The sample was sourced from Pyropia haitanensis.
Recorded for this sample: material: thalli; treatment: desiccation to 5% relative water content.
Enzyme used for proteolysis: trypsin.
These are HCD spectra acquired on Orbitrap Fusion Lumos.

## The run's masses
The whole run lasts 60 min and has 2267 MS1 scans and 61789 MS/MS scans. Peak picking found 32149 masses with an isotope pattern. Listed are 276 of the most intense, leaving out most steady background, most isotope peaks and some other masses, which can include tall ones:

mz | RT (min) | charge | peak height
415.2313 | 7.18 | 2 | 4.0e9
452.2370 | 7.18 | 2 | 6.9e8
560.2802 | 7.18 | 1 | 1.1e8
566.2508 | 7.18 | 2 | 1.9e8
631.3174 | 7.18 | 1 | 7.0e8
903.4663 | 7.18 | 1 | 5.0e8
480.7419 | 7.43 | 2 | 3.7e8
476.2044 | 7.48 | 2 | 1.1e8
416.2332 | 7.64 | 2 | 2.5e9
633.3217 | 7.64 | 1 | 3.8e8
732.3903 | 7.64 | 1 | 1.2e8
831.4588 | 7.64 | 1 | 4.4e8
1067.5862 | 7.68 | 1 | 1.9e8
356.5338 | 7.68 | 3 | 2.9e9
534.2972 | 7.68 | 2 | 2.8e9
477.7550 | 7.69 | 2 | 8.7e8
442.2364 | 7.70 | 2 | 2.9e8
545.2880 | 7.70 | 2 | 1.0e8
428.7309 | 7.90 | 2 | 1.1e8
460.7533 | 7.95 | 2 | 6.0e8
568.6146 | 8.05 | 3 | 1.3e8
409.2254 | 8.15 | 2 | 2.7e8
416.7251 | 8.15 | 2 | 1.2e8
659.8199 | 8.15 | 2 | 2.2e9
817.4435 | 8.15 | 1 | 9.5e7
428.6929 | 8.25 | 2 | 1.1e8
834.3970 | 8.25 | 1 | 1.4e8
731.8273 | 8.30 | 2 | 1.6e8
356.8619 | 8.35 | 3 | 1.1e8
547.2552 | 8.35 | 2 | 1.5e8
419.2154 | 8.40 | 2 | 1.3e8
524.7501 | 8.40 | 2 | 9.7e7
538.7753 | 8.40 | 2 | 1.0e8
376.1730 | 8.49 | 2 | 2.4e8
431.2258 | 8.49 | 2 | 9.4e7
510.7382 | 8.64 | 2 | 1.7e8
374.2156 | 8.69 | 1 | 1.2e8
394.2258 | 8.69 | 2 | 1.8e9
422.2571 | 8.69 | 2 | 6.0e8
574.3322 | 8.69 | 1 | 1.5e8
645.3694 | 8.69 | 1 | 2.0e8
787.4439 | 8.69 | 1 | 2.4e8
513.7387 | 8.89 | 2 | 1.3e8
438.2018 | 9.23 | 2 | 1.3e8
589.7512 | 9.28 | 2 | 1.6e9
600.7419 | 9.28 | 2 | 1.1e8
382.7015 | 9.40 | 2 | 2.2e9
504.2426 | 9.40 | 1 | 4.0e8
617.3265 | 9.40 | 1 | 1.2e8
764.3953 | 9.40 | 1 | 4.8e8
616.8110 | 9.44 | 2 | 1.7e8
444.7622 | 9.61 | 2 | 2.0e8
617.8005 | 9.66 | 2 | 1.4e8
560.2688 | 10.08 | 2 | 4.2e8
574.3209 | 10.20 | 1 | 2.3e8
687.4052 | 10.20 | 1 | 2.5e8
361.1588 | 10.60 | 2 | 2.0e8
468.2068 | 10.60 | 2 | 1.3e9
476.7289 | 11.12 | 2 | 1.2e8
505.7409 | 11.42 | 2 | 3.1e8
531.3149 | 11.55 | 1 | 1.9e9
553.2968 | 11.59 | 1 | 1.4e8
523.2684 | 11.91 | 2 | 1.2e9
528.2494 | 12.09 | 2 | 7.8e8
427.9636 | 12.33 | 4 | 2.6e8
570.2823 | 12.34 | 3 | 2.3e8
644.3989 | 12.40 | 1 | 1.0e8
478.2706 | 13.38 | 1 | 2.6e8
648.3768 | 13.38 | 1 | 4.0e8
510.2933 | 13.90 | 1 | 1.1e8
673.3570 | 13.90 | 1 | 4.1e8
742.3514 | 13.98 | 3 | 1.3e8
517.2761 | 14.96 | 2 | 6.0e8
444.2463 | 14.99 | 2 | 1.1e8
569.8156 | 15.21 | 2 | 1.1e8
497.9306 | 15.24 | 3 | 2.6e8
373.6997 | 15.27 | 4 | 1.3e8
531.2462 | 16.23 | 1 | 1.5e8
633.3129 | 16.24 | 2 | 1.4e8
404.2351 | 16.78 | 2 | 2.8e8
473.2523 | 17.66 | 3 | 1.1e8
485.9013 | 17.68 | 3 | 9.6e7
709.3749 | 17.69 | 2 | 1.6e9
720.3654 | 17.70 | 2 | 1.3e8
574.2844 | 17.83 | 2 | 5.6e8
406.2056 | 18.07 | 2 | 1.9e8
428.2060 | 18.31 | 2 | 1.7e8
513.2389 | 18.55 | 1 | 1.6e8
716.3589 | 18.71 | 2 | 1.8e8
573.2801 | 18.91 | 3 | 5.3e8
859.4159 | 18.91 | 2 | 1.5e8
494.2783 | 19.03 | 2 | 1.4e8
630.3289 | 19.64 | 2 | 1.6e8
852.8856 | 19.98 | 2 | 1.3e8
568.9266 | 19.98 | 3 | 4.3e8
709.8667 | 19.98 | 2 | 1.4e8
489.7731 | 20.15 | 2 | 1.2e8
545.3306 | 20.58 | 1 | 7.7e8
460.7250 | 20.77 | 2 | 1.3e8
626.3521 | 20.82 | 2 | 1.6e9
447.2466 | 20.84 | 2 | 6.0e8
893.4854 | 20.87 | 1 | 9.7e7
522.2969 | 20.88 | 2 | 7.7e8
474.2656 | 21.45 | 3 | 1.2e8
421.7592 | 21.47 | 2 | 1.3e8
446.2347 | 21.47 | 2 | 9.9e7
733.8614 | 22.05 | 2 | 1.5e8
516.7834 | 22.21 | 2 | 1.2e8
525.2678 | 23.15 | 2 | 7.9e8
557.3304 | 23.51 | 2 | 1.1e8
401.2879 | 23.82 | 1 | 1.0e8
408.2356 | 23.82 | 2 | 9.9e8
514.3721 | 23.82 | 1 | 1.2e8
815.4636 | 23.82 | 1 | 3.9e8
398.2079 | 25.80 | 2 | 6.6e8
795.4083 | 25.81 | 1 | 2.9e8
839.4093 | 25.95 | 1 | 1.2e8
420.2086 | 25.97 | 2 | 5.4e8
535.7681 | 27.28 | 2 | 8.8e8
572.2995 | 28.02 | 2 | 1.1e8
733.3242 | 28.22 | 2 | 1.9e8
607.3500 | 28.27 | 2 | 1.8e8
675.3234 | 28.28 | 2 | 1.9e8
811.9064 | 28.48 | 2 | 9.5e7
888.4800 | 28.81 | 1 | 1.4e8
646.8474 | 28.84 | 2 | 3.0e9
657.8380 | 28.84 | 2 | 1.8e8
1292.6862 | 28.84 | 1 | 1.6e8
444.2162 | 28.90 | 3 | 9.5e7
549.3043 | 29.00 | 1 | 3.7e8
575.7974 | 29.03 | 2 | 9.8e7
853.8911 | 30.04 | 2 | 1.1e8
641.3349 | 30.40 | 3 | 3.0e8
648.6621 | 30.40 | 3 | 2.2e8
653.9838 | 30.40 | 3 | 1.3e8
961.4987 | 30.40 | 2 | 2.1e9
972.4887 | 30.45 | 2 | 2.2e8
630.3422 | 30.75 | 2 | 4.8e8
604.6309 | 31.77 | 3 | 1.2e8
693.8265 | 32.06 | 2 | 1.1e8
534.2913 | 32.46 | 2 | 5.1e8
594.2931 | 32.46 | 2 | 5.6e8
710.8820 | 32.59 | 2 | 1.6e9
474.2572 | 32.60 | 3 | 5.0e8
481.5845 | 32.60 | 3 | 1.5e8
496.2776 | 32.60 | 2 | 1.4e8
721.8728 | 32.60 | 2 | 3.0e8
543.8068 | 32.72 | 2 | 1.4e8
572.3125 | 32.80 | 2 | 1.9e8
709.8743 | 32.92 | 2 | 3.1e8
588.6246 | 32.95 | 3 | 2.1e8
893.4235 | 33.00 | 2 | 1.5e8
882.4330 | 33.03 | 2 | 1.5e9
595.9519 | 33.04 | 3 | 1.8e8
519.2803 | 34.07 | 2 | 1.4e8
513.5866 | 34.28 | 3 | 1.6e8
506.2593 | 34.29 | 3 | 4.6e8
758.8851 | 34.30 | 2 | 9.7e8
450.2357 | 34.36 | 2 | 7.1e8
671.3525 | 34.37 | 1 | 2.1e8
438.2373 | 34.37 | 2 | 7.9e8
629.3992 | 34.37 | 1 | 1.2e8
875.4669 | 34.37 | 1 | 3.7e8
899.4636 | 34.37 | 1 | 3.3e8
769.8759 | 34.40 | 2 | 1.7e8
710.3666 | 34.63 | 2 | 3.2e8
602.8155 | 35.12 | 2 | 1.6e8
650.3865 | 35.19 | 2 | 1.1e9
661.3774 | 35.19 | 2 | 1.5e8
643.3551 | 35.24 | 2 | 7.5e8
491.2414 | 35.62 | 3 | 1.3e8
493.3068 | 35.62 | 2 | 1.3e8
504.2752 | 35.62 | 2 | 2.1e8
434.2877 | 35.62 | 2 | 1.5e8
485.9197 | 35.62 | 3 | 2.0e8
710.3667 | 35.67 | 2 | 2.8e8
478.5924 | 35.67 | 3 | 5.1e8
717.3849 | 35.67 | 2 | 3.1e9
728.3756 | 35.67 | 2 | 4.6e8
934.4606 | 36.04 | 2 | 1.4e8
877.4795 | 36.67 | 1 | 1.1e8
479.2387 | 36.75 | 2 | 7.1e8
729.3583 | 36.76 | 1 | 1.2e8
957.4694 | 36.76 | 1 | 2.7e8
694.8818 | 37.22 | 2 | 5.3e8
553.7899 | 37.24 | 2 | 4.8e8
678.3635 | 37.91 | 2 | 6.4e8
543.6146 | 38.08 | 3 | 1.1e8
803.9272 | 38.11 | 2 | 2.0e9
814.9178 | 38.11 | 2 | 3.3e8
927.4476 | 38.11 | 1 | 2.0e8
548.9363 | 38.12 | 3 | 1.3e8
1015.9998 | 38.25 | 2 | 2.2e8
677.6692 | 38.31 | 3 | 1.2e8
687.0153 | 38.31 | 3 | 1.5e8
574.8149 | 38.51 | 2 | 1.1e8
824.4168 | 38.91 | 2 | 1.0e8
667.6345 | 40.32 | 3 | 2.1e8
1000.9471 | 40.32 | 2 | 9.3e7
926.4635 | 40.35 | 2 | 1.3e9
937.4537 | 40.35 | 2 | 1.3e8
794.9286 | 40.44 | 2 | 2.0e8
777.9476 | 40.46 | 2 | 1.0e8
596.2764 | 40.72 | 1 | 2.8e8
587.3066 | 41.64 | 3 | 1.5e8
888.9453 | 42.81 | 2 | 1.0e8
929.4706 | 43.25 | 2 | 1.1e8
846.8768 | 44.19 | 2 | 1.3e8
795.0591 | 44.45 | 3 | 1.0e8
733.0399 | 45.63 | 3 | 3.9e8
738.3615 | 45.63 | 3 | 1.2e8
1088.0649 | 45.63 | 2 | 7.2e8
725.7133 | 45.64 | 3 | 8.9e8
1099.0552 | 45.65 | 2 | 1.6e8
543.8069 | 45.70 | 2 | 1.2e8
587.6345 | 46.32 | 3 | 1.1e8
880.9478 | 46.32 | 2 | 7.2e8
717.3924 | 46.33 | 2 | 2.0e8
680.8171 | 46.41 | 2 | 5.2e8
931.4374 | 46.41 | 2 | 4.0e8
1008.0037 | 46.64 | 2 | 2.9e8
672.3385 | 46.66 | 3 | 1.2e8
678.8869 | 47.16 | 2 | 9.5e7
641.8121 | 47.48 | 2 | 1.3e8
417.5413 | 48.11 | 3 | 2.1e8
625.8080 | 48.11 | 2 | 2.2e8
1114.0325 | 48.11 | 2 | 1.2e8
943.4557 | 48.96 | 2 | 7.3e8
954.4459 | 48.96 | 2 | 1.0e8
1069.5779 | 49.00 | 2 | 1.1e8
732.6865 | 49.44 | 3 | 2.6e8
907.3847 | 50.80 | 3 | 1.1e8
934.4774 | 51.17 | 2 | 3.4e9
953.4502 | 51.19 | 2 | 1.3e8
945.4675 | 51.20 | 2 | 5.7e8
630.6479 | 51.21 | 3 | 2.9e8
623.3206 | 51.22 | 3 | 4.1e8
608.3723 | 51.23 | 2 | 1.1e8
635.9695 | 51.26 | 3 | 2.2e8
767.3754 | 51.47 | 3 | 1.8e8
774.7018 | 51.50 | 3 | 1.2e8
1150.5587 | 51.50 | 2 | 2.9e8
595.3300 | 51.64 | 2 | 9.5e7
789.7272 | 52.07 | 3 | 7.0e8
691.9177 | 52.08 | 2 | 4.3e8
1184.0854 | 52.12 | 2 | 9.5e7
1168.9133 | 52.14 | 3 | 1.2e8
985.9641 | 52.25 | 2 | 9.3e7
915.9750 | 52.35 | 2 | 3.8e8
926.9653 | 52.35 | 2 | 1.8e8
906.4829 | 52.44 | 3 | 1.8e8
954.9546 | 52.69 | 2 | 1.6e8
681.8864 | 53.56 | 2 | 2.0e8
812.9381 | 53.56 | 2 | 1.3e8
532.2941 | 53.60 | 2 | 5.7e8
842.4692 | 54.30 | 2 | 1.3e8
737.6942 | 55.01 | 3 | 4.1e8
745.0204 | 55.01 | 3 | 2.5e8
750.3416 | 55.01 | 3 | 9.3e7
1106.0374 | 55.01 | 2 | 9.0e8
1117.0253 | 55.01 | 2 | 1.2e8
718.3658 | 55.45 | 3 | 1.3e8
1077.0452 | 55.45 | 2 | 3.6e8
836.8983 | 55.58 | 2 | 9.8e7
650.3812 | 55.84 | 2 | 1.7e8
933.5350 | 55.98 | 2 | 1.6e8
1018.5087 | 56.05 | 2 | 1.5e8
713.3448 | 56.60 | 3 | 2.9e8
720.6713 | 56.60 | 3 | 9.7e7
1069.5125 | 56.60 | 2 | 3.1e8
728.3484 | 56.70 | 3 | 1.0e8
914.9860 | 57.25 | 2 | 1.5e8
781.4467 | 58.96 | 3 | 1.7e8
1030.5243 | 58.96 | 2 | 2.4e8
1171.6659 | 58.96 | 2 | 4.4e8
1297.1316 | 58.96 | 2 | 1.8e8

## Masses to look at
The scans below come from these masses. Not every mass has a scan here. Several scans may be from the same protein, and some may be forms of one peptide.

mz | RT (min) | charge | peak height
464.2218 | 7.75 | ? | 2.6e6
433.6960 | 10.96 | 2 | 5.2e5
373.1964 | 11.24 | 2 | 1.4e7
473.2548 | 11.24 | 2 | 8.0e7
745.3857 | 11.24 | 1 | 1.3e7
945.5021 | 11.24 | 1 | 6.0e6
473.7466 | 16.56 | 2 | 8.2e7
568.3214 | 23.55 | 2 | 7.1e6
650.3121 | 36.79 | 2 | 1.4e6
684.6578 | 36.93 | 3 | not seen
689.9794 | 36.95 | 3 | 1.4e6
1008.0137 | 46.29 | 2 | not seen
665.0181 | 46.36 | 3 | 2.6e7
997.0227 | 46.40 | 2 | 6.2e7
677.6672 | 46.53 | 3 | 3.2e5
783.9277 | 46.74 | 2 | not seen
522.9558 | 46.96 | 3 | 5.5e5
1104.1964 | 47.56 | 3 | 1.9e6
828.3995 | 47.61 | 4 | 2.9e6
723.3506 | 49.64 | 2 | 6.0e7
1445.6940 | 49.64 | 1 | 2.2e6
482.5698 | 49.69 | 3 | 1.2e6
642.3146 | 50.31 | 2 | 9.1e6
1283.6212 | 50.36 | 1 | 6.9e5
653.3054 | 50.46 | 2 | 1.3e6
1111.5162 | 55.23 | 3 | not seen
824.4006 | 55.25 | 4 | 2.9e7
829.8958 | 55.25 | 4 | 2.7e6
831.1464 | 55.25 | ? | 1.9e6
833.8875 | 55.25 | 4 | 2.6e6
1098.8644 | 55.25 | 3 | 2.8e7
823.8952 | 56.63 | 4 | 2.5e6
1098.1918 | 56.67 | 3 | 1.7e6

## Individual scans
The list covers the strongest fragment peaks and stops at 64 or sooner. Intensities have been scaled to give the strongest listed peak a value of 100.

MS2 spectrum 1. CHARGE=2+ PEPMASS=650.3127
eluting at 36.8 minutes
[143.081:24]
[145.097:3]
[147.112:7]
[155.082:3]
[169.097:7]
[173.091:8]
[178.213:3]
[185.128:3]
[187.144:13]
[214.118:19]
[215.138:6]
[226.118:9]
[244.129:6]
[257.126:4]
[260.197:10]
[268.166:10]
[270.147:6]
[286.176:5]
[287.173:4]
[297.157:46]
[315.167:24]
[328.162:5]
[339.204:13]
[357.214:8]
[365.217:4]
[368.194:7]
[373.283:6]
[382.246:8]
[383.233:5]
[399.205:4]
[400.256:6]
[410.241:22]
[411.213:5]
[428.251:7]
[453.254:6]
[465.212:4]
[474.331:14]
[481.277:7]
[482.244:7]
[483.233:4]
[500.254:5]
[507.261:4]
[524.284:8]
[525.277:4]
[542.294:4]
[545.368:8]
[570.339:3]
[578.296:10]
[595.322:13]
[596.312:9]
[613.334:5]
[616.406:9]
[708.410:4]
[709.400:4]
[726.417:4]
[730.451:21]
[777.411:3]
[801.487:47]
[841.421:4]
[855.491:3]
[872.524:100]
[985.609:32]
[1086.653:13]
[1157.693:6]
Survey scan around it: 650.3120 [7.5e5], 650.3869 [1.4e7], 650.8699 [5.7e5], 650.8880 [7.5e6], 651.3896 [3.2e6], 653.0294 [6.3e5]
Proposed sequence: DTIEGLVDYM[+15.9949]K - 60%
Peak identities: y1 147.112, y7-CH4SO 777.411, y7 841.421
Likely co-fragmented peptide: AAATIAANAATIIK (2+, m/z 650.39): b2 143.081, b3 214.118, y2 260.197, b4 315.167, y3 373.283, b5 428.251, y4 474.331, y5 545.368, y6 616.406, y7 730.451, y8 801.487, y9 872.524, y10 985.609, y11 1086.653, y12 1157.693

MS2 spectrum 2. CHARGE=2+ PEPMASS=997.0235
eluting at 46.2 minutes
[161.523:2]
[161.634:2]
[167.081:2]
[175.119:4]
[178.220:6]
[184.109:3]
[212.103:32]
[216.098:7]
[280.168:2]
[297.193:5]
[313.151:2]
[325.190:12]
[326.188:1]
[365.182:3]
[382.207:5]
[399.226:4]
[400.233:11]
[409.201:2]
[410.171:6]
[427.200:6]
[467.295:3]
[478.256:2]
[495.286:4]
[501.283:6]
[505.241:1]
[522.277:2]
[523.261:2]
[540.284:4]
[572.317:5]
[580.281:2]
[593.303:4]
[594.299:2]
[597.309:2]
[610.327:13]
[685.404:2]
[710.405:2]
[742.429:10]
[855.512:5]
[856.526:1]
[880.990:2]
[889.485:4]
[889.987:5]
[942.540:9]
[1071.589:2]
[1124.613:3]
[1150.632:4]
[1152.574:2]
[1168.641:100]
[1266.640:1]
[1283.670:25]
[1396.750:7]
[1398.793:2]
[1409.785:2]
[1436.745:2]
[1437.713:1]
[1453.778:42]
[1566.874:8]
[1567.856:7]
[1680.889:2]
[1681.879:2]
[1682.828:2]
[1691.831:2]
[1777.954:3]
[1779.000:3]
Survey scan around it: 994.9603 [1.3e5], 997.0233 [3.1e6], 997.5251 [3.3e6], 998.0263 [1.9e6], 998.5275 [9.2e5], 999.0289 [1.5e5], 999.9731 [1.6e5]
Proposed sequence: TNPNIGLDPESLGLATPQR - 99%
Peak identities: y1 175.119, int NP-CO 184.109, int NP 212.103, b2 216.098, b3 313.151, int PNI 325.190, int IGLD 399.226, y3 400.233, b4-NH3 410.171, b4 427.200, y4 501.283, b5-H2O 522.277, b5-NH3 523.261, b5 540.284, y5 572.317, b6-NH3 580.281, b6 597.309, int PNIGLD 610.327, y6 685.404, y7 742.429, y8 855.512, y17^2+ 889.485, y17^2+ isotope 889.987, y9 942.540, y10 1071.589, y11-H2O 1150.632, y11 1168.641, y12-NH3 1266.640, y12 1283.670, y13 1396.750, y14-NH3 1436.745, y14 1453.778, y15 1566.874, y16 1680.889, y16 isotope 1681.879, y17 1777.954

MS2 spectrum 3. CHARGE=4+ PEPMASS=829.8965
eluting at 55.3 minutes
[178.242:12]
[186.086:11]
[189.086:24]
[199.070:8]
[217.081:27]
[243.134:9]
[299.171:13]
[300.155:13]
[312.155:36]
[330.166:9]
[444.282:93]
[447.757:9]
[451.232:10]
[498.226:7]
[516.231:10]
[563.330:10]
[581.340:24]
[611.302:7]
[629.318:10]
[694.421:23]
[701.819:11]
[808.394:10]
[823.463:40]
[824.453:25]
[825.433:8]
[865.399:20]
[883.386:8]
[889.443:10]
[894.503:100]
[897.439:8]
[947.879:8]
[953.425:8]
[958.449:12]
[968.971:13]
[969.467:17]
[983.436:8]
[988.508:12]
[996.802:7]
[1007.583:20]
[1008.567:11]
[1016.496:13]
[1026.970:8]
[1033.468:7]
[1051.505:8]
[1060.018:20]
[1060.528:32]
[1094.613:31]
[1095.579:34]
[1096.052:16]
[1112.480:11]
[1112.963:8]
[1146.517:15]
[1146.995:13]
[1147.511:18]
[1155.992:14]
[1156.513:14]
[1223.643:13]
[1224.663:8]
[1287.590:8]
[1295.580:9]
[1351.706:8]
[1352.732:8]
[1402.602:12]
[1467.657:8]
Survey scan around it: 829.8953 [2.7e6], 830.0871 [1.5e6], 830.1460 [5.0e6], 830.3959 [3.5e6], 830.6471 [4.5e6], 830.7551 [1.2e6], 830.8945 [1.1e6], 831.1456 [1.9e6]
Proposed sequence: DTIEGLVDYMKDPTSYDGAESIAELHPSIK with a sodium ion in place of a proton (+21.982 Da); the site is not settled - 90%
Peak identities: a2 189.086, b2-H2O 199.070, b2 217.081, int IE 243.134, int IEG 300.155, b3-H2O 312.155, b3 330.166, y4 444.282, y8^2+ 447.757, int AELH 451.232, b5-H2O 498.226, b5 516.231, y5-H2O 563.330, y5 581.340, b6-H2O 611.302, b6 629.318, y6 694.421, b12^2+ 701.819, y7 823.463, b8 865.399, y8 894.503, b26^3+ 958.449, b17^2+ 983.436, y9 1007.583, y10 1094.613, b21-NH3^2+ 1146.995, y11 1223.643, b11 1287.590, y13 1351.706, b12 1402.602

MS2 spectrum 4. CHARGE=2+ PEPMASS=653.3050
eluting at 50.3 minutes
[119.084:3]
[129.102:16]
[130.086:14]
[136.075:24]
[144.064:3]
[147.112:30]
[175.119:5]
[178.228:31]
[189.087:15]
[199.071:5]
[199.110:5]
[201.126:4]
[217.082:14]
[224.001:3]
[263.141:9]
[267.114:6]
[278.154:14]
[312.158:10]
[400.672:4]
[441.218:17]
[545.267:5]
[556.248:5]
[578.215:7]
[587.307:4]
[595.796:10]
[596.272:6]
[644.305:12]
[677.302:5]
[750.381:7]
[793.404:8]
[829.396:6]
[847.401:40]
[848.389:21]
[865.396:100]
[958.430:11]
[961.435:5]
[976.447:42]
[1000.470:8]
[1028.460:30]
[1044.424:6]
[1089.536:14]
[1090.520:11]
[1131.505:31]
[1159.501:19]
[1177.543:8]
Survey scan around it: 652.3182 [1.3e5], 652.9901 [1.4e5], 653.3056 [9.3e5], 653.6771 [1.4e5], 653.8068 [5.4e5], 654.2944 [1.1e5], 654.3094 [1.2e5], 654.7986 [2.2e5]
Proposed sequence: DTIEGLVDYMK plus a sodium ion in place of a proton (+21.982 Da), site not determined - 90%
Peak identities: y1-H2O 129.102, y1-NH3 130.086, imm Y 136.075, y1 147.112, a2 189.087, b2-H2O 199.071, b2 217.082, y2 278.154, b3-H2O 312.158, y3 441.218, y9^2+ 545.267, y10^2+ 595.796, precursor-H2O^2+ 644.305, y5 677.302, y7-H2O 829.396, y7 847.401, b8 865.396, y8-H2O 958.430, y8 976.447, a9 1000.470, b9 1028.460, y9 1089.536, a10 1131.505, b10 1159.501

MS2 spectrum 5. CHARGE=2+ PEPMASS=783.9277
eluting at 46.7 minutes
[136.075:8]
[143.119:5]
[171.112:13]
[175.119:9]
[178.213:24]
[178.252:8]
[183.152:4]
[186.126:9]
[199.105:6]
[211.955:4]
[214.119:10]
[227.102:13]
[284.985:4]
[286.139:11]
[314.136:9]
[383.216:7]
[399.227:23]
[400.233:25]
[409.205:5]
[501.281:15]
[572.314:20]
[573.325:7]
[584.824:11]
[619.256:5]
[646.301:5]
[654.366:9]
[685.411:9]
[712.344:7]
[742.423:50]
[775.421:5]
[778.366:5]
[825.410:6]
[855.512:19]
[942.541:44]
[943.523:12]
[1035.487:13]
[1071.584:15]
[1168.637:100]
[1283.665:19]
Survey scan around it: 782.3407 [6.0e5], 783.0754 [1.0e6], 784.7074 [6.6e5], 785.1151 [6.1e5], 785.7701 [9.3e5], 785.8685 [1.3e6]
Against scan 2, the neutral mass is about 426.19 Da lighter. Shared peaks include scan 2's y5, y6, y7, y8, y9, y10, y11 and y12. Shifted by that mass: that scan's b6 to 171.112 (b2 here).
Proposed sequence: IGLDPESLGLATPQR - 99%
Peak identities: a2 143.119, b2 171.112, y1 175.119, int PE 227.102, int GLD 286.139, int PES 314.136, b4 399.227, y3 400.233, y4 501.281, y5 572.314, y11^2+ 584.824, y6 685.411, b7 712.344, y7 742.423, precursor-NH3^2+ 775.421, y8 855.512, y9 942.541, y10 1071.584, y11 1168.637, y12 1283.665

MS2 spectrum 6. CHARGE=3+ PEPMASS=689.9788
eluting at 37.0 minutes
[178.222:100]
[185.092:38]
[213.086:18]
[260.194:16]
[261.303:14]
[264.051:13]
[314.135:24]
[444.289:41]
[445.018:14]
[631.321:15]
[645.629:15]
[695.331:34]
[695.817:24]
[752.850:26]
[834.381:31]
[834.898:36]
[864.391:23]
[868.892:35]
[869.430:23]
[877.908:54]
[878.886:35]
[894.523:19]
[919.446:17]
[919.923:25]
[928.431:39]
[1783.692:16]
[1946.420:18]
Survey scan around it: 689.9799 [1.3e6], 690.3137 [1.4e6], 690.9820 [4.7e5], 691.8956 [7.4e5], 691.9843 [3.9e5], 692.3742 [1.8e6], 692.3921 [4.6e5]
Proposed sequence: DPTSYDGAESIAELHPSIK + a calcium ion in place of two protons (+37.947 Da) (site open) - 40%
Peak identities: a2 185.092, b2 213.086, y2 260.194, b3 314.135, y4 444.289, y11^2+ 631.321, y13^2+ 695.331, y14^2+ 752.850, y15^2+ 834.381, y16-H2O^2+ 868.892, y16^2+ 877.908, y17-NH3^2+ 919.923, y17^2+ 928.431

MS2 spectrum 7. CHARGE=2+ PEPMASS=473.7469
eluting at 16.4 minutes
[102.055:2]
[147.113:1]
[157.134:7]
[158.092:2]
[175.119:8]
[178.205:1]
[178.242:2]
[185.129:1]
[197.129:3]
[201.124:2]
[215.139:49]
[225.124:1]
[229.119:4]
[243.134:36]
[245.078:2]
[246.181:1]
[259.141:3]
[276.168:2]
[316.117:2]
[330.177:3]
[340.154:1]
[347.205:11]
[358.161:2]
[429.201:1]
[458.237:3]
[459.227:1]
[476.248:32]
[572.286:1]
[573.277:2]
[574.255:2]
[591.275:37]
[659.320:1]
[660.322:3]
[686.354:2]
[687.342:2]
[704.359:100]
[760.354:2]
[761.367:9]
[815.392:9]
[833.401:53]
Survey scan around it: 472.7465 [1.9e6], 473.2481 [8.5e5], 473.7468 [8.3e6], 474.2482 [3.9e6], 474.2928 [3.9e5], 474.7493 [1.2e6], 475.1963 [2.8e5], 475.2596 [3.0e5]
Proposed sequence: IELDEATR - 99%
Peak identities: imm E 102.055, y1-NH3 158.092, y1 175.119, int LD-CO 201.124, a2 215.139, b2-H2O 225.124, int LD 229.119, b2 243.134, int DE 245.078, y2-NH3 259.141, y2 276.168, int DEA 316.117, y3-NH3 330.177, y3 347.205, int ELD 358.161, int LDEA 429.201, y4-H2O 458.237, y4 476.248, y5 591.275, y6-H2O 686.354, y6 704.359, y7-H2O 815.392, y7 833.401

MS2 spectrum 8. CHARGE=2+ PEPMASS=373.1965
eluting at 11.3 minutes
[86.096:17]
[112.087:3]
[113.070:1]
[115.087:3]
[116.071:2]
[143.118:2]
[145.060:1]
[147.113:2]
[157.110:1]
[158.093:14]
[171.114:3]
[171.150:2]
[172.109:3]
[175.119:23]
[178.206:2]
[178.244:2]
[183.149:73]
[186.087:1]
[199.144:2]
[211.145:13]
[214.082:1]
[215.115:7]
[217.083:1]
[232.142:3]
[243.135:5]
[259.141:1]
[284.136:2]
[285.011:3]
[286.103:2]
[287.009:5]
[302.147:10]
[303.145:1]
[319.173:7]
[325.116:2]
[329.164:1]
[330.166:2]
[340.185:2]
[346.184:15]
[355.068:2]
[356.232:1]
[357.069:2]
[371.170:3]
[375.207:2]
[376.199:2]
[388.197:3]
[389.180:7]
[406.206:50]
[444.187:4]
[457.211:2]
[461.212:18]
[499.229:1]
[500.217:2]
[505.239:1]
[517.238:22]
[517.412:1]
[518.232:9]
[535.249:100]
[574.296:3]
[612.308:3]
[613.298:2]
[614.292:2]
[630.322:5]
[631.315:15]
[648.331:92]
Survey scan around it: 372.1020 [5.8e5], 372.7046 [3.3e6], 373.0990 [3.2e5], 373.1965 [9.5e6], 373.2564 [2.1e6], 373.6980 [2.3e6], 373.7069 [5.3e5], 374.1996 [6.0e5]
Proposed sequence: PLESSGR - 99%
Peak identities: imm L/I 86.096, imm R-NH3 112.087, int SG 145.060, y1-H2O 157.110, y1-NH3 158.093, y1 175.119, a2 183.149, b2 211.145, y2-NH3 215.115, int ES 217.083, y2 232.142, int LE 243.135, y3-NH3 302.147, y3 319.173, int LES 330.166, b3 340.185, y4-H2O 388.197, y4-NH3 389.180, y4 406.206, y5-H2O 517.238, y5 535.249, y6-H2O 630.322, y6 648.331

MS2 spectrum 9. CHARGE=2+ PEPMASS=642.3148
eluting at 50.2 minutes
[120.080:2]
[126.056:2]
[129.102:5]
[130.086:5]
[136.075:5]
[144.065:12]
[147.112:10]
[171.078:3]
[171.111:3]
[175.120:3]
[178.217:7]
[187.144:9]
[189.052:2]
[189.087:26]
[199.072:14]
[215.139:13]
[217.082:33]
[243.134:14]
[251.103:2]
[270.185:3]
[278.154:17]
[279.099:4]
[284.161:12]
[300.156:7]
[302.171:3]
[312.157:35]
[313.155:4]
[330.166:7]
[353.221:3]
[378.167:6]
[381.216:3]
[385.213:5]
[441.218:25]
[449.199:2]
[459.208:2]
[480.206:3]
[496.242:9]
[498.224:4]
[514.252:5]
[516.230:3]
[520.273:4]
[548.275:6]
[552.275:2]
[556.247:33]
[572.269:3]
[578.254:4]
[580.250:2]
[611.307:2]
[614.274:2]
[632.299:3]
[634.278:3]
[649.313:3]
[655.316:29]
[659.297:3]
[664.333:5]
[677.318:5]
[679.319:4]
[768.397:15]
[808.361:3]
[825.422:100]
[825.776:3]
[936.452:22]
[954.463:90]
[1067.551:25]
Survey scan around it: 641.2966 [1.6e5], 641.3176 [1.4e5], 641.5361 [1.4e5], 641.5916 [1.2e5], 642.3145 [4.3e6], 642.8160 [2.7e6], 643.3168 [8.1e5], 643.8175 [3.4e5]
Relative to scan 4, the neutral mass is about 21.98 Da lighter. Recurring here: scan 4's b2, y1, y2 and y3. Shifted by that mass: scan 4's y5 to 655.316, y7 to 825.422, y8 to 954.463, y9 to 1067.551.
Proposed sequence: DTIEGLVDYMK - 99%
Peak identities: y1-H2O 129.102, y1-NH3 130.086, imm Y 136.075, y1 147.112, int TI-CO 187.144, a2 189.087, b2-H2O 199.072, int TI 215.139, b2 217.082, int IE 243.134, int DY-CO 251.103, y2 278.154, int DY 279.099, int IEG 300.156, a3 302.171, b3-H2O 312.157, b3 330.166, int VDY 378.167, y3 441.218, b4 459.208, b5-H2O 498.224, b5 516.230, y4 556.247, b6-H2O 611.307, y5 655.316, y6 768.397, y7 825.422, y8-H2O 936.452, y8 954.463, y9 1067.551

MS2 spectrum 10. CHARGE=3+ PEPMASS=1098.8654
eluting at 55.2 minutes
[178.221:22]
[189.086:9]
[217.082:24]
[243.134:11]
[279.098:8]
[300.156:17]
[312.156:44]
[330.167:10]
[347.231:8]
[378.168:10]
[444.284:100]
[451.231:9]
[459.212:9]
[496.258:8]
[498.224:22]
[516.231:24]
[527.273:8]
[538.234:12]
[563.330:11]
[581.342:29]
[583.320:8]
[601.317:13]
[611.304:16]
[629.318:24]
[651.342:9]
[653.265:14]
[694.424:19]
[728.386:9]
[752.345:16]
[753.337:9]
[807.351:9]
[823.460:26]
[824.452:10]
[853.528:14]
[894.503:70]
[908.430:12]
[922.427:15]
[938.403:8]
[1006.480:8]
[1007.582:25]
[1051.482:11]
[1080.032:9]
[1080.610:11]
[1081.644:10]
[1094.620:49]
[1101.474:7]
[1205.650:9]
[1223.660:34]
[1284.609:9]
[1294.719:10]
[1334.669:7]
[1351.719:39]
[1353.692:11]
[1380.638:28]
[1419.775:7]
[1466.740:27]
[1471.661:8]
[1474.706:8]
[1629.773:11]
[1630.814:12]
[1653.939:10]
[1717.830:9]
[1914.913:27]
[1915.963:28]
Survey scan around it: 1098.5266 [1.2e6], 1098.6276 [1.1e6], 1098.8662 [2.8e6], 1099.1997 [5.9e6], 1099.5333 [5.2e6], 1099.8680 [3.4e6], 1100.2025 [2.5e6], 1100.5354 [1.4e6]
Against scan 3, the neutral mass is about 21.98 Da lighter. Shared peaks include scan 3's y5, y6, y7, y8, y9, y10, y11 and y13. Shifted by that mass: scan 3's b12 to 1380.638.
Proposed sequence: DTIEGLVDYMKDPTSYDGAESIAELHPSIK - 99%
Peak identities: a2 189.086, b2 217.082, int IE 243.134, int DY 279.098, int IEG 300.156, b3-H2O 312.156, b3 330.167, y3 347.231, int VDY 378.168, y4 444.284, int AELH 451.231, b4 459.212, b5-H2O 498.224, b5 516.231, int DYMK 538.234, y5-H2O 563.330, y5 581.342, a6 601.317, b6-H2O 611.304, b6 629.318, y6 694.424, b7 728.386, y7 823.460, y8 894.503, b9 1006.480, y9 1007.582, y10 1094.620, y11-H2O 1205.650, y11 1223.660, y12 1294.719, y13-NH3 1334.669, y13 1351.719, b12 1380.638, y14 1466.740, b27^2+ 1474.706, y18 1914.913

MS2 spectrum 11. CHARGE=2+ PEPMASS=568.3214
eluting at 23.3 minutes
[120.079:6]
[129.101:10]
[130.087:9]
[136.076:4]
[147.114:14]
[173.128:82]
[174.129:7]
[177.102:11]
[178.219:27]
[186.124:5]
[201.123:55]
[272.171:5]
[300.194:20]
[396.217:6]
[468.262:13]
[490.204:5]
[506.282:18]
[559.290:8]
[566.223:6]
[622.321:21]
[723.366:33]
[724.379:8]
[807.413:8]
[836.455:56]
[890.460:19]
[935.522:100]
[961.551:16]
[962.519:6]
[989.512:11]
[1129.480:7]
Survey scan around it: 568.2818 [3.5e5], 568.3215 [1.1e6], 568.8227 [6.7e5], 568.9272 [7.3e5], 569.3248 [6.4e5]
Proposed sequence: TVVLTPEQVK plus a sodium ion in place of a proton (+21.982 Da), site not determined - 90%
Peak identities: y1-H2O 129.101, y1-NH3 130.087, y1 147.114, a2 173.128, b2 201.123, b3 300.194, y8^2+ 468.262, y5 622.321, y6 723.366, y7 836.455, b8 890.460, y8 935.522, b9 989.512

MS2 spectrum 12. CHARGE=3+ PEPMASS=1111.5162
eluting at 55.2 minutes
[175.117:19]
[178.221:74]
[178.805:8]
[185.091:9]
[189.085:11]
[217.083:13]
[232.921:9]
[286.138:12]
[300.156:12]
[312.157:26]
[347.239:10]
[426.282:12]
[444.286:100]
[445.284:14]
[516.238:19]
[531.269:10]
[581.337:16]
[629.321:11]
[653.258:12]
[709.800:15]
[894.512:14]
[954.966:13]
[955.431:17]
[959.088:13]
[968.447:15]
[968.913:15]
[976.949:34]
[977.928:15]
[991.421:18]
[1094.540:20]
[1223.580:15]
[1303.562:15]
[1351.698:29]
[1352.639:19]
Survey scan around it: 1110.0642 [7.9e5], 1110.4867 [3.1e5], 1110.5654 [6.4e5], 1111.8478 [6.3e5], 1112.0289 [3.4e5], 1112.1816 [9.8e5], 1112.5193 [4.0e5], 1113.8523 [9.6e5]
Proposed sequence: DTIEGLVDYMKDPTSYDGAESIAELHPSIK and a potassium ion in place of a proton (+37.956 Da), position not fixed by the fragments - 40%
Peak identities: a2 189.085, b2 217.083, int IEG 300.156, b3-H2O 312.157, y4-H2O 426.282, y4 444.286, b5 516.238, y5 581.337, b6 629.321, b12^2+ 709.800, y8 894.512, b17^2+ 991.421, b11 1303.562, y13 1351.698, y24^2+ 1352.639

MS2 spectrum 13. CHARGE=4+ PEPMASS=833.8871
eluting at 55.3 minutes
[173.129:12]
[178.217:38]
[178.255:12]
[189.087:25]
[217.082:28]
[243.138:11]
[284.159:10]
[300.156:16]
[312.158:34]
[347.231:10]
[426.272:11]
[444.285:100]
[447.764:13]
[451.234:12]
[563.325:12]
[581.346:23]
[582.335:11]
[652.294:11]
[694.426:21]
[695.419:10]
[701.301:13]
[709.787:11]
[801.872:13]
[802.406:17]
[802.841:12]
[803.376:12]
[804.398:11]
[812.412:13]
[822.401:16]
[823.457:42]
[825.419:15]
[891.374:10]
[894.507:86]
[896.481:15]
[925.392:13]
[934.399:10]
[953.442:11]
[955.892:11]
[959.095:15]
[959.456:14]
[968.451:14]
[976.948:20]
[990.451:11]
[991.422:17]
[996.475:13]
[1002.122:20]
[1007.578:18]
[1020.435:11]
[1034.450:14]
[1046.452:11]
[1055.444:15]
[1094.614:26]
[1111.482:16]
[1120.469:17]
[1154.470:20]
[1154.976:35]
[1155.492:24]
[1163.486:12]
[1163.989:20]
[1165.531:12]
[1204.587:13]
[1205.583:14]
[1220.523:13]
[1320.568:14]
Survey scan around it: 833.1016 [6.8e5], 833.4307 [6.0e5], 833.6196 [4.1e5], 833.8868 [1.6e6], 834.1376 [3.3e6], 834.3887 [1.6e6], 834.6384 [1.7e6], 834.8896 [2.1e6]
Proposed sequence: DTIEGLVDYMKDPTSYDGAESIAELHPSIK + a calcium ion in place of two protons (+37.947 Da) (site open) - 40%
Peak identities: a2 189.087, b2 217.082, int IEG 300.156, b3-H2O 312.158, y3 347.231, y4-H2O 426.272, y4 444.285, y8^2+ 447.764, int AELH 451.234, y5-H2O 563.325, y5 581.346, y6 694.426, y7 823.457, y8 894.507, y18-NH3^2+ 968.451, y18^2+ 976.948, b17^2+ 991.422, y9 1007.578, y19^2+ 1034.450, b19^2+ 1055.444, y10 1094.614, b21-H2O^2+ 1154.470, b21-NH3^2+ 1154.976, b21^2+ 1163.486, b21^2+ isotope 1163.989

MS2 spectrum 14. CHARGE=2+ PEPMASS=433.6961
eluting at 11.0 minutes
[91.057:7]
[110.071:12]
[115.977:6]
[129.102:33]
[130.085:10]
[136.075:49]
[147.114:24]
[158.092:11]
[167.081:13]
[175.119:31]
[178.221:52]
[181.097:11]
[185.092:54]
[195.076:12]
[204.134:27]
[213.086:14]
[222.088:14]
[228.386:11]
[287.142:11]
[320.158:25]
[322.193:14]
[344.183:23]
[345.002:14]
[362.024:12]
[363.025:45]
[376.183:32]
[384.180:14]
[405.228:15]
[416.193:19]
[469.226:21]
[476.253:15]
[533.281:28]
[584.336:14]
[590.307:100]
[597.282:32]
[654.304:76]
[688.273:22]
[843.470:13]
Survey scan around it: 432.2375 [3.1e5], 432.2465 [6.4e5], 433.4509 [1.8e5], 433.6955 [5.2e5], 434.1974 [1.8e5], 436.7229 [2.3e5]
Proposed sequence: DPGGAM[+15.9949]FR - 99%
Peak identities: y1-NH3 158.092, y1 175.119, a2 185.092, b2-H2O 195.076, b2 213.086, y2 322.193, y7-CH4SO^2+ 344.183, y7^2+ 376.183, y3-CH4SO 405.228, y3 469.226, y5-CH4SO 533.281, y6-CH4SO 590.307, y5 597.282, y6 654.304

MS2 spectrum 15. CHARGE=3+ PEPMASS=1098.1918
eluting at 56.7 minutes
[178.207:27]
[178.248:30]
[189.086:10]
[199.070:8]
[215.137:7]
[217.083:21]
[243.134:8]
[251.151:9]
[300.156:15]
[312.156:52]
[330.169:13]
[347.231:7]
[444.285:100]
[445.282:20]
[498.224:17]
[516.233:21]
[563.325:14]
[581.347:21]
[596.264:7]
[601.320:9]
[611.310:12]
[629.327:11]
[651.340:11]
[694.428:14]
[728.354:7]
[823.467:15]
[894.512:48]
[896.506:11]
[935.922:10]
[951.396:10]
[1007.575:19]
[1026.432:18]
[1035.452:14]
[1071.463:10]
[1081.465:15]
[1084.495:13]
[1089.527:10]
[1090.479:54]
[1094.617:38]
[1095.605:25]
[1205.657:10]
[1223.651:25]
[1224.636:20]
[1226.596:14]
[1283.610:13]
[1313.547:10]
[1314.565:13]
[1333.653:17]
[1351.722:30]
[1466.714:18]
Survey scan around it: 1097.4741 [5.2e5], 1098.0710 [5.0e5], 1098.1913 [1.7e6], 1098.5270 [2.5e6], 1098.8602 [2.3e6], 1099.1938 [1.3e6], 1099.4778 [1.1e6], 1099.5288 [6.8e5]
Proposed sequence: not identified

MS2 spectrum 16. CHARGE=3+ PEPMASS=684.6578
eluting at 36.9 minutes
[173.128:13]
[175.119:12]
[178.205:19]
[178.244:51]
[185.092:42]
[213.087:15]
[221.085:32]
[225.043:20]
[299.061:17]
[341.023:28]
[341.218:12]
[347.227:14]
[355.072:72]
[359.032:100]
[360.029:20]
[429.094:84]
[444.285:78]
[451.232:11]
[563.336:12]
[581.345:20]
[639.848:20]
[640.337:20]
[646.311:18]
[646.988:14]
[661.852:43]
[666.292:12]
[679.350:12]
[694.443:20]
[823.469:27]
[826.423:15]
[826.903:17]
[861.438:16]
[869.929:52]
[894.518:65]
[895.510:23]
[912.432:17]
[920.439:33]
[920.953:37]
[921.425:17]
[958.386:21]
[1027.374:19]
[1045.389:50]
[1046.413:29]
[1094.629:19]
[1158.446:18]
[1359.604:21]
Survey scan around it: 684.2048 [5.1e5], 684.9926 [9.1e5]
Against scan 3, this peptide measures about 1264.61 Da lighter. The peaks in common include that scan's y4, y5, y7, y8 and y10.
Proposed sequence: DPTSYDGAESIAELHPSIK with a sodium ion in place of a proton (+21.982 Da); the site is not settled - 90%
Peak identities: a2 185.092, b2 213.087, y3 347.227, y4 444.285, int AELH 451.232, y5-H2O 563.336, y5 581.345, y6 694.443, y7 823.469, y15^2+ 826.423, y16^2+ 869.929, y8 894.518, y17^2+ 920.439, b10-H2O 1027.374, b10 1045.389, y10 1094.629, b11 1158.446

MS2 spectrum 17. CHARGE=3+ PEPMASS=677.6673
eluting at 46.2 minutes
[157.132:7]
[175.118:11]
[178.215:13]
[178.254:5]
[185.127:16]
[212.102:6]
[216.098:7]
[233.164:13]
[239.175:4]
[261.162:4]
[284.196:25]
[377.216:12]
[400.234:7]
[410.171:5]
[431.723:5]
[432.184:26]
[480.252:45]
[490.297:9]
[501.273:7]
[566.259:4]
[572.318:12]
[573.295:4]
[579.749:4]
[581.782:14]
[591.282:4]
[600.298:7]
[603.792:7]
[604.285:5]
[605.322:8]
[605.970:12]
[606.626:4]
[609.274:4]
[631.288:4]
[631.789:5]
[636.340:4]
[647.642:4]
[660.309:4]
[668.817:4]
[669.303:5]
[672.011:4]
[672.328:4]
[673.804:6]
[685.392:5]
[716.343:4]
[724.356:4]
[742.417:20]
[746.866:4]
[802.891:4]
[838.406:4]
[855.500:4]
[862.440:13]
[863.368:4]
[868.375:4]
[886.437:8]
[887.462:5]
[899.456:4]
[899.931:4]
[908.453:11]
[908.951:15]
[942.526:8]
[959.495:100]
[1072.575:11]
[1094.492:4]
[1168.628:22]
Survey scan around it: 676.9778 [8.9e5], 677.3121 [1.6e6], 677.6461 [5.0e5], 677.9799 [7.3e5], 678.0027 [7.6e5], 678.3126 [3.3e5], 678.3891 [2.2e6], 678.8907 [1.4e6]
Relative to scan 2, this peptide measures about 37.95 Da heavier. Shared peaks include scan 2's y3, y4, y5, y6, y7, y8, y9 and y11. Shifted by that mass, divided by the ion's charge: that scan's y17^2+ to 908.453.
Proposed sequence: TNPNIGLDPESLGLATPQR with a calcium ion in place of two protons (+37.947 Da) (unlocalised) - 90%
Peak identities: y1 175.118, b2 216.098, int IGL 284.196, y3 400.234, b4-NH3 410.171, y4 501.273, y5 572.318, y17^3+ 605.970, y6 685.392, y7 742.417, y15^2+ 802.891, y8 855.500, b8 863.368, y17-H2O^2+ 899.456, y17-NH3^2+ 899.931, y17^2+ 908.453, y17^2+ isotope 908.951, y9 942.526, y11 1168.628

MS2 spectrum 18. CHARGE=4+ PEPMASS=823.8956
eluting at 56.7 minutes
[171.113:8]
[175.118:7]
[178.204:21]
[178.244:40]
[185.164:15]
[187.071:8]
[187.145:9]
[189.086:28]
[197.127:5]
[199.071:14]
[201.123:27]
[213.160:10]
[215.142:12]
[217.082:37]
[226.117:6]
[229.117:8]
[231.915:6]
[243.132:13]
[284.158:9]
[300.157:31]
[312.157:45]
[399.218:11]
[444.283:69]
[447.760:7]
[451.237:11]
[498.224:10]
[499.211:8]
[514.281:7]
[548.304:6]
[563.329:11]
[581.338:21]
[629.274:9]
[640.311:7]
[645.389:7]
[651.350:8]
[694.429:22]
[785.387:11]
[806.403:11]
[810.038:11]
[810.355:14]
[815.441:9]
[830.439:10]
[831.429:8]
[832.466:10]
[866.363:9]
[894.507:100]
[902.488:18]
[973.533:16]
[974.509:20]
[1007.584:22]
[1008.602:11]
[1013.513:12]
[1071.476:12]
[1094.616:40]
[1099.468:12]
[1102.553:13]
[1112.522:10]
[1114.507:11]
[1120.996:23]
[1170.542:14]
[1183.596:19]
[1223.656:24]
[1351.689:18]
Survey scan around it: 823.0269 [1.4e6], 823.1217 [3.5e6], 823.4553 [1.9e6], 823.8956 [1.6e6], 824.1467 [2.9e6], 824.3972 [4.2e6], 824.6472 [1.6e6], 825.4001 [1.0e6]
Proposed sequence: unidentified

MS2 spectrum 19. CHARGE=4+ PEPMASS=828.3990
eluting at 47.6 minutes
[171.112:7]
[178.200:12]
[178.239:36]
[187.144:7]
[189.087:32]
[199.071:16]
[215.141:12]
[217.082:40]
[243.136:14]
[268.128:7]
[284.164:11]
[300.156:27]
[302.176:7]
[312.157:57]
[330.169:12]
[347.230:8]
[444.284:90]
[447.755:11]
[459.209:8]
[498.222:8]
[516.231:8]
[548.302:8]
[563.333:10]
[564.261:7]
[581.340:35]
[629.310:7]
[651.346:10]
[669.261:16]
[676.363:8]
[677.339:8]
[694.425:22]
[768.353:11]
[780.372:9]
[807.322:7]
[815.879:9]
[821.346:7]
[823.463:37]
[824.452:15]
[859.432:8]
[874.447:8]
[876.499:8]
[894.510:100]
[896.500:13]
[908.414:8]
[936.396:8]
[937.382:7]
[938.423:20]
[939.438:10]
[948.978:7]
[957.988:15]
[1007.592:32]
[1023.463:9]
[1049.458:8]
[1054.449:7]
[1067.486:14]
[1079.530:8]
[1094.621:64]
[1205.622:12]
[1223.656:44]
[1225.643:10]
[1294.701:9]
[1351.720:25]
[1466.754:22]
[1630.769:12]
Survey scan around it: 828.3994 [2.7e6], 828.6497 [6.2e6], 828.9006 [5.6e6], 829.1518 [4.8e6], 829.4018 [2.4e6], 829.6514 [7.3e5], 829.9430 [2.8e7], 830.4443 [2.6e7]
Against scan 10, the neutral mass is about 15.99 Da heavier. Recurring here: scan 10's y7, y8, y9, y10, y11, y12, y13 and y14.
Proposed sequence: DTIEGLVDYM[+15.9949]KDPTSYDGAESIAELHPSIK - 99%
Peak identities: int GL 171.112, int TI-CO 187.144, a2 189.087, b2-H2O 199.071, int TI 215.141, b2 217.082, int IE 243.136, int IEG 300.156, a3 302.176, b3-H2O 312.157, b3 330.169, y3 347.230, y4 444.284, y8^2+ 447.755, b4 459.209, b5-H2O 498.222, b5 516.231, y5-H2O 563.333, y5 581.340, b6 629.310, y13^2+ 676.363, y19^3+ 677.339, y6 694.425, y7 823.463, y8-H2O 876.499, y8 894.510, y18-H2O^2+ 948.978, y18^2+ 957.988, y9 1007.592, y20^2+ 1079.530, y10 1094.621, y11 1223.656, y12 1294.701, y13 1351.720, y14 1466.754

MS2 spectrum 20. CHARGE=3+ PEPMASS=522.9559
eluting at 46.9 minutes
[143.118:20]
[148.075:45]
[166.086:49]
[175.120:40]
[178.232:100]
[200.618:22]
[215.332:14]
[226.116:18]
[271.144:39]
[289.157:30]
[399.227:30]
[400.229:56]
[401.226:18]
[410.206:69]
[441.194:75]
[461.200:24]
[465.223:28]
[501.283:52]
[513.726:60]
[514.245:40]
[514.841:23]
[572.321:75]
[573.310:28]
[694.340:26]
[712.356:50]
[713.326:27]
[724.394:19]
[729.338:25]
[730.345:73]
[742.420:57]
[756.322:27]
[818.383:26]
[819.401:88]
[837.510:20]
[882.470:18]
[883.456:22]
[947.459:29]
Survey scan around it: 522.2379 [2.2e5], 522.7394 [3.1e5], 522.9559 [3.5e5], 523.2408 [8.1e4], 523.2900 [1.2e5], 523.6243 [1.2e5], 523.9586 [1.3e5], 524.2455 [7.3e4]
Same neutral mass as scan 5, at another charge and at about the same time. Recurring here: scan 5's b4, b7, y1, y3, y4, y5 and y7.
Proposed sequence: IGLDPESLGLATPQR - 99%
Peak identities: a2 143.118, y1 175.120, y3^2+ 200.618, b4 399.227, y3 400.229, y4 501.283, y5 572.321, b7-H2O 694.340, b7 712.356, y7 742.420, y8-H2O 837.510, b9 882.470

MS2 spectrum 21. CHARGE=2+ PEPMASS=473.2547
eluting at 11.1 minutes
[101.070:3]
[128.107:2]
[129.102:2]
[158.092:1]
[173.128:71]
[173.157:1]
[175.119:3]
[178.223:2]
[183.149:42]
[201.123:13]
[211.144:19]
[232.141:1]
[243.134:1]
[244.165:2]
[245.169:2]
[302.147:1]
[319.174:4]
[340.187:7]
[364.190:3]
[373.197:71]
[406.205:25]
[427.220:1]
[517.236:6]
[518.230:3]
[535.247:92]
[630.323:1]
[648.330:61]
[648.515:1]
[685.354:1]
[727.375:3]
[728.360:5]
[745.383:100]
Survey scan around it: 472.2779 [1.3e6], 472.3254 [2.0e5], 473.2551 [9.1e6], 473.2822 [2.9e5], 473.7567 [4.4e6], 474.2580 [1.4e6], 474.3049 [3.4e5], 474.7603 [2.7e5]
Against scan 8, the neutral mass is about 200.12 Da heavier. The two peak together, so the shorter may have broken off the longer in the ion source. Recurring here: that scan's y1, y2, y3, y4, y5 and y6.
Proposed sequence: TVPLESSGR - 99%
Peak identities: y1-NH3 158.092, a2 173.128, y1 175.119, int PL-CO 183.149, b2 201.123, int PL 211.144, y2 232.141, int LE 243.134, y3-NH3 302.147, y3 319.174, int PLE 340.187, y7-H2O^2+ 364.190, y7^2+ 373.197, y4 406.205, int PLES 427.220, y5-H2O 517.236, y5 535.247, y6-H2O 630.323, y6 648.330, y7-H2O 727.375, y7-NH3 728.360, y7 745.383

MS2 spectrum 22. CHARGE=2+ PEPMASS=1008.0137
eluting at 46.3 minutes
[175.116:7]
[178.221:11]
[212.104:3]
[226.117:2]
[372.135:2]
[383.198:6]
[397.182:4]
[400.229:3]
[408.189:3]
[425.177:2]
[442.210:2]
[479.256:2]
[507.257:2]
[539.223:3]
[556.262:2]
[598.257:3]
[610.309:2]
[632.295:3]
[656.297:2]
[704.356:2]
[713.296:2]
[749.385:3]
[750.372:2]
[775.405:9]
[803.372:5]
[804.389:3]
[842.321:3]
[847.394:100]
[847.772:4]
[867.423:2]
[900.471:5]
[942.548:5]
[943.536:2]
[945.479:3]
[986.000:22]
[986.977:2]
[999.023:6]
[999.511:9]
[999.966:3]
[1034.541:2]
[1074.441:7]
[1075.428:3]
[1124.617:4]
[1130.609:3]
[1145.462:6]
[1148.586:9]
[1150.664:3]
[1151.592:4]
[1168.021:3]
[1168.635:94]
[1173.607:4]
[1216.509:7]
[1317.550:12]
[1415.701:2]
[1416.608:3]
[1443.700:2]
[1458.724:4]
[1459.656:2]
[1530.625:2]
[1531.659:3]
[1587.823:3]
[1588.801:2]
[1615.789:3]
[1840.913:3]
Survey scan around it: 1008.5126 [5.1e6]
Proposed sequence: none found

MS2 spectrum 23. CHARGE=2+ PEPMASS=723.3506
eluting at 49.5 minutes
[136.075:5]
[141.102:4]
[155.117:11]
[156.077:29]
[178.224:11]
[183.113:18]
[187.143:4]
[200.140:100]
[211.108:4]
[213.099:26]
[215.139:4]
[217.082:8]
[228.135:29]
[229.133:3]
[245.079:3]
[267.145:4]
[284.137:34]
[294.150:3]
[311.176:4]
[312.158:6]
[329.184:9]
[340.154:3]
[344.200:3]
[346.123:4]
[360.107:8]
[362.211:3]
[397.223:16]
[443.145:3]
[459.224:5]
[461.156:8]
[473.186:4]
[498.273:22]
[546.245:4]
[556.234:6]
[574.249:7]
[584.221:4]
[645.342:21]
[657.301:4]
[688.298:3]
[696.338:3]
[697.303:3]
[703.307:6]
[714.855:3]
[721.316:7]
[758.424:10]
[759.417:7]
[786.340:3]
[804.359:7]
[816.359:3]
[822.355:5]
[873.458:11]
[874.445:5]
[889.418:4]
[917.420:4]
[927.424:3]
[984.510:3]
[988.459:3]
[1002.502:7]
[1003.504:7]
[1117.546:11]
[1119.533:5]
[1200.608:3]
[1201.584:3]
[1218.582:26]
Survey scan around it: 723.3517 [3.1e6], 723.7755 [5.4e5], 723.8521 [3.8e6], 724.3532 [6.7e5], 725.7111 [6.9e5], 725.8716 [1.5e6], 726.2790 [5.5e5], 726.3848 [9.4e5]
Proposed sequence: NLTDEDLFTIAGH - 99%
Peak identities: y1 156.077, a2 200.140, b2-NH3 211.108, y2 213.099, int LT 215.139, int TD 217.082, b2 228.135, int DE 245.079, y3 284.137, b3-H2O 311.176, b3-NH3 312.158, b3 329.184, int LFT-H2O 344.200, int DED 360.107, int LFT 362.211, y4 397.223, int TDED 461.156, y5 498.273, b5-NH3 556.234, y6 645.342, precursor-NH3^2+ 714.855, y7 758.424, y8 873.458, y9 1002.502, y9 isotope 1003.504, y10 1117.546, y11 1218.582

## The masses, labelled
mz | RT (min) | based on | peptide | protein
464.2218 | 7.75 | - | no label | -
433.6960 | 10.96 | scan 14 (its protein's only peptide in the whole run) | DPGGAM[+15.9949]FR | Uncharacterized protein (A0ACC3C4A1) (rests on one peptide)
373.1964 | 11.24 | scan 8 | PLESSGR | psbV
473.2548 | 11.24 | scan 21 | TVPLESSGR | psbV
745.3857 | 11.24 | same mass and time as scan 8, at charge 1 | PLESSGR | psbV
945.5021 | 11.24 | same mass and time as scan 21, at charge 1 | TVPLESSGR | psbV
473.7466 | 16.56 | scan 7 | IELDEATR | psbV
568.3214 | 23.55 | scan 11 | TVVLTPEQVK plus a sodium ion in place of a proton (+21.982 Da), site not determined | a variant or close relative of psbV
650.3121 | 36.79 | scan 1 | DTIEGLVDYM[+15.9949]K (uncertain) | psbV, if the peptide is right
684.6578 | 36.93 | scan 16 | DPTSYDGAESIAELHPSIK with a sodium ion in place of a proton (+21.982 Da); the site is not settled | psbV
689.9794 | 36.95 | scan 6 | DPTSYDGAESIAELHPSIK with a calcium ion in place of two protons (+37.947 Da); the site is not settled (only a guess) | psbV, if the peptide is right
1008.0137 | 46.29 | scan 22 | no label | -
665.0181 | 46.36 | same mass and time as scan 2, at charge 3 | TNPNIGLDPESLGLATPQR | psbV
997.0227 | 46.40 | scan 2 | TNPNIGLDPESLGLATPQR | psbV
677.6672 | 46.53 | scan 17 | TNPNIGLDPESLGLATPQR with a calcium ion in place of two protons (+37.947 Da); the site is not settled | psbV
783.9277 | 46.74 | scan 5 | IGLDPESLGLATPQR | psbV
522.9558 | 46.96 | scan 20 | IGLDPESLGLATPQR | psbV
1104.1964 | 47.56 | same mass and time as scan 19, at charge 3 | DTIEGLVDYM[+15.9949]KDPTSYDGAESIAELHPSIK | psbV
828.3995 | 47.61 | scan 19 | DTIEGLVDYM[+15.9949]KDPTSYDGAESIAELHPSIK | psbV
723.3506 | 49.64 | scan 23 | NLTDEDLFTIAGH | psbV
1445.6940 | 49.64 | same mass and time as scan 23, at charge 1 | NLTDEDLFTIAGH | psbV
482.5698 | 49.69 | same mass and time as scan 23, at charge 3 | NLTDEDLFTIAGH | psbV
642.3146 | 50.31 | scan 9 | DTIEGLVDYMK | psbV
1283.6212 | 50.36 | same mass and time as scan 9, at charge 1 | DTIEGLVDYMK | psbV
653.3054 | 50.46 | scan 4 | DTIEGLVDYMK with a sodium ion in place of a proton (+21.982 Da); the site is not settled | psbV
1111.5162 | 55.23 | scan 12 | DTIEGLVDYMKDPTSYDGAESIAELHPSIK plus a potassium ion in place of a proton (+37.956 Da), site not determined (only a guess) | psbV, if the peptide is right
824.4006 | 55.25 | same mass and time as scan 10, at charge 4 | DTIEGLVDYMKDPTSYDGAESIAELHPSIK | psbV
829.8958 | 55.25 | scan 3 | DTIEGLVDYMKDPTSYDGAESIAELHPSIK with a sodium ion in place of a proton (+21.982 Da) (unlocalised) | psbV
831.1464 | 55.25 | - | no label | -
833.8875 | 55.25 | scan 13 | DTIEGLVDYMKDPTSYDGAESIAELHPSIK + a calcium ion in place of two protons (+37.947 Da) (site open) (only a guess) | psbV, if the peptide is right
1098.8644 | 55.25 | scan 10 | DTIEGLVDYMKDPTSYDGAESIAELHPSIK | psbV
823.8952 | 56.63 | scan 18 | no label | -
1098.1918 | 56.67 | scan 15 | no label | -

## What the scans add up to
- Scans 2, 3, 4, 5, 7, 8, 9, 10, 11, 16, 17, 19, 20, 21 and 23: 10 peptides of Photosystem II extrinsic protein V (psbV, Q8WKF2, Pyropia yezoensis) or of its close relatives. Scans 1, 6, 12 and 13 may belong here too.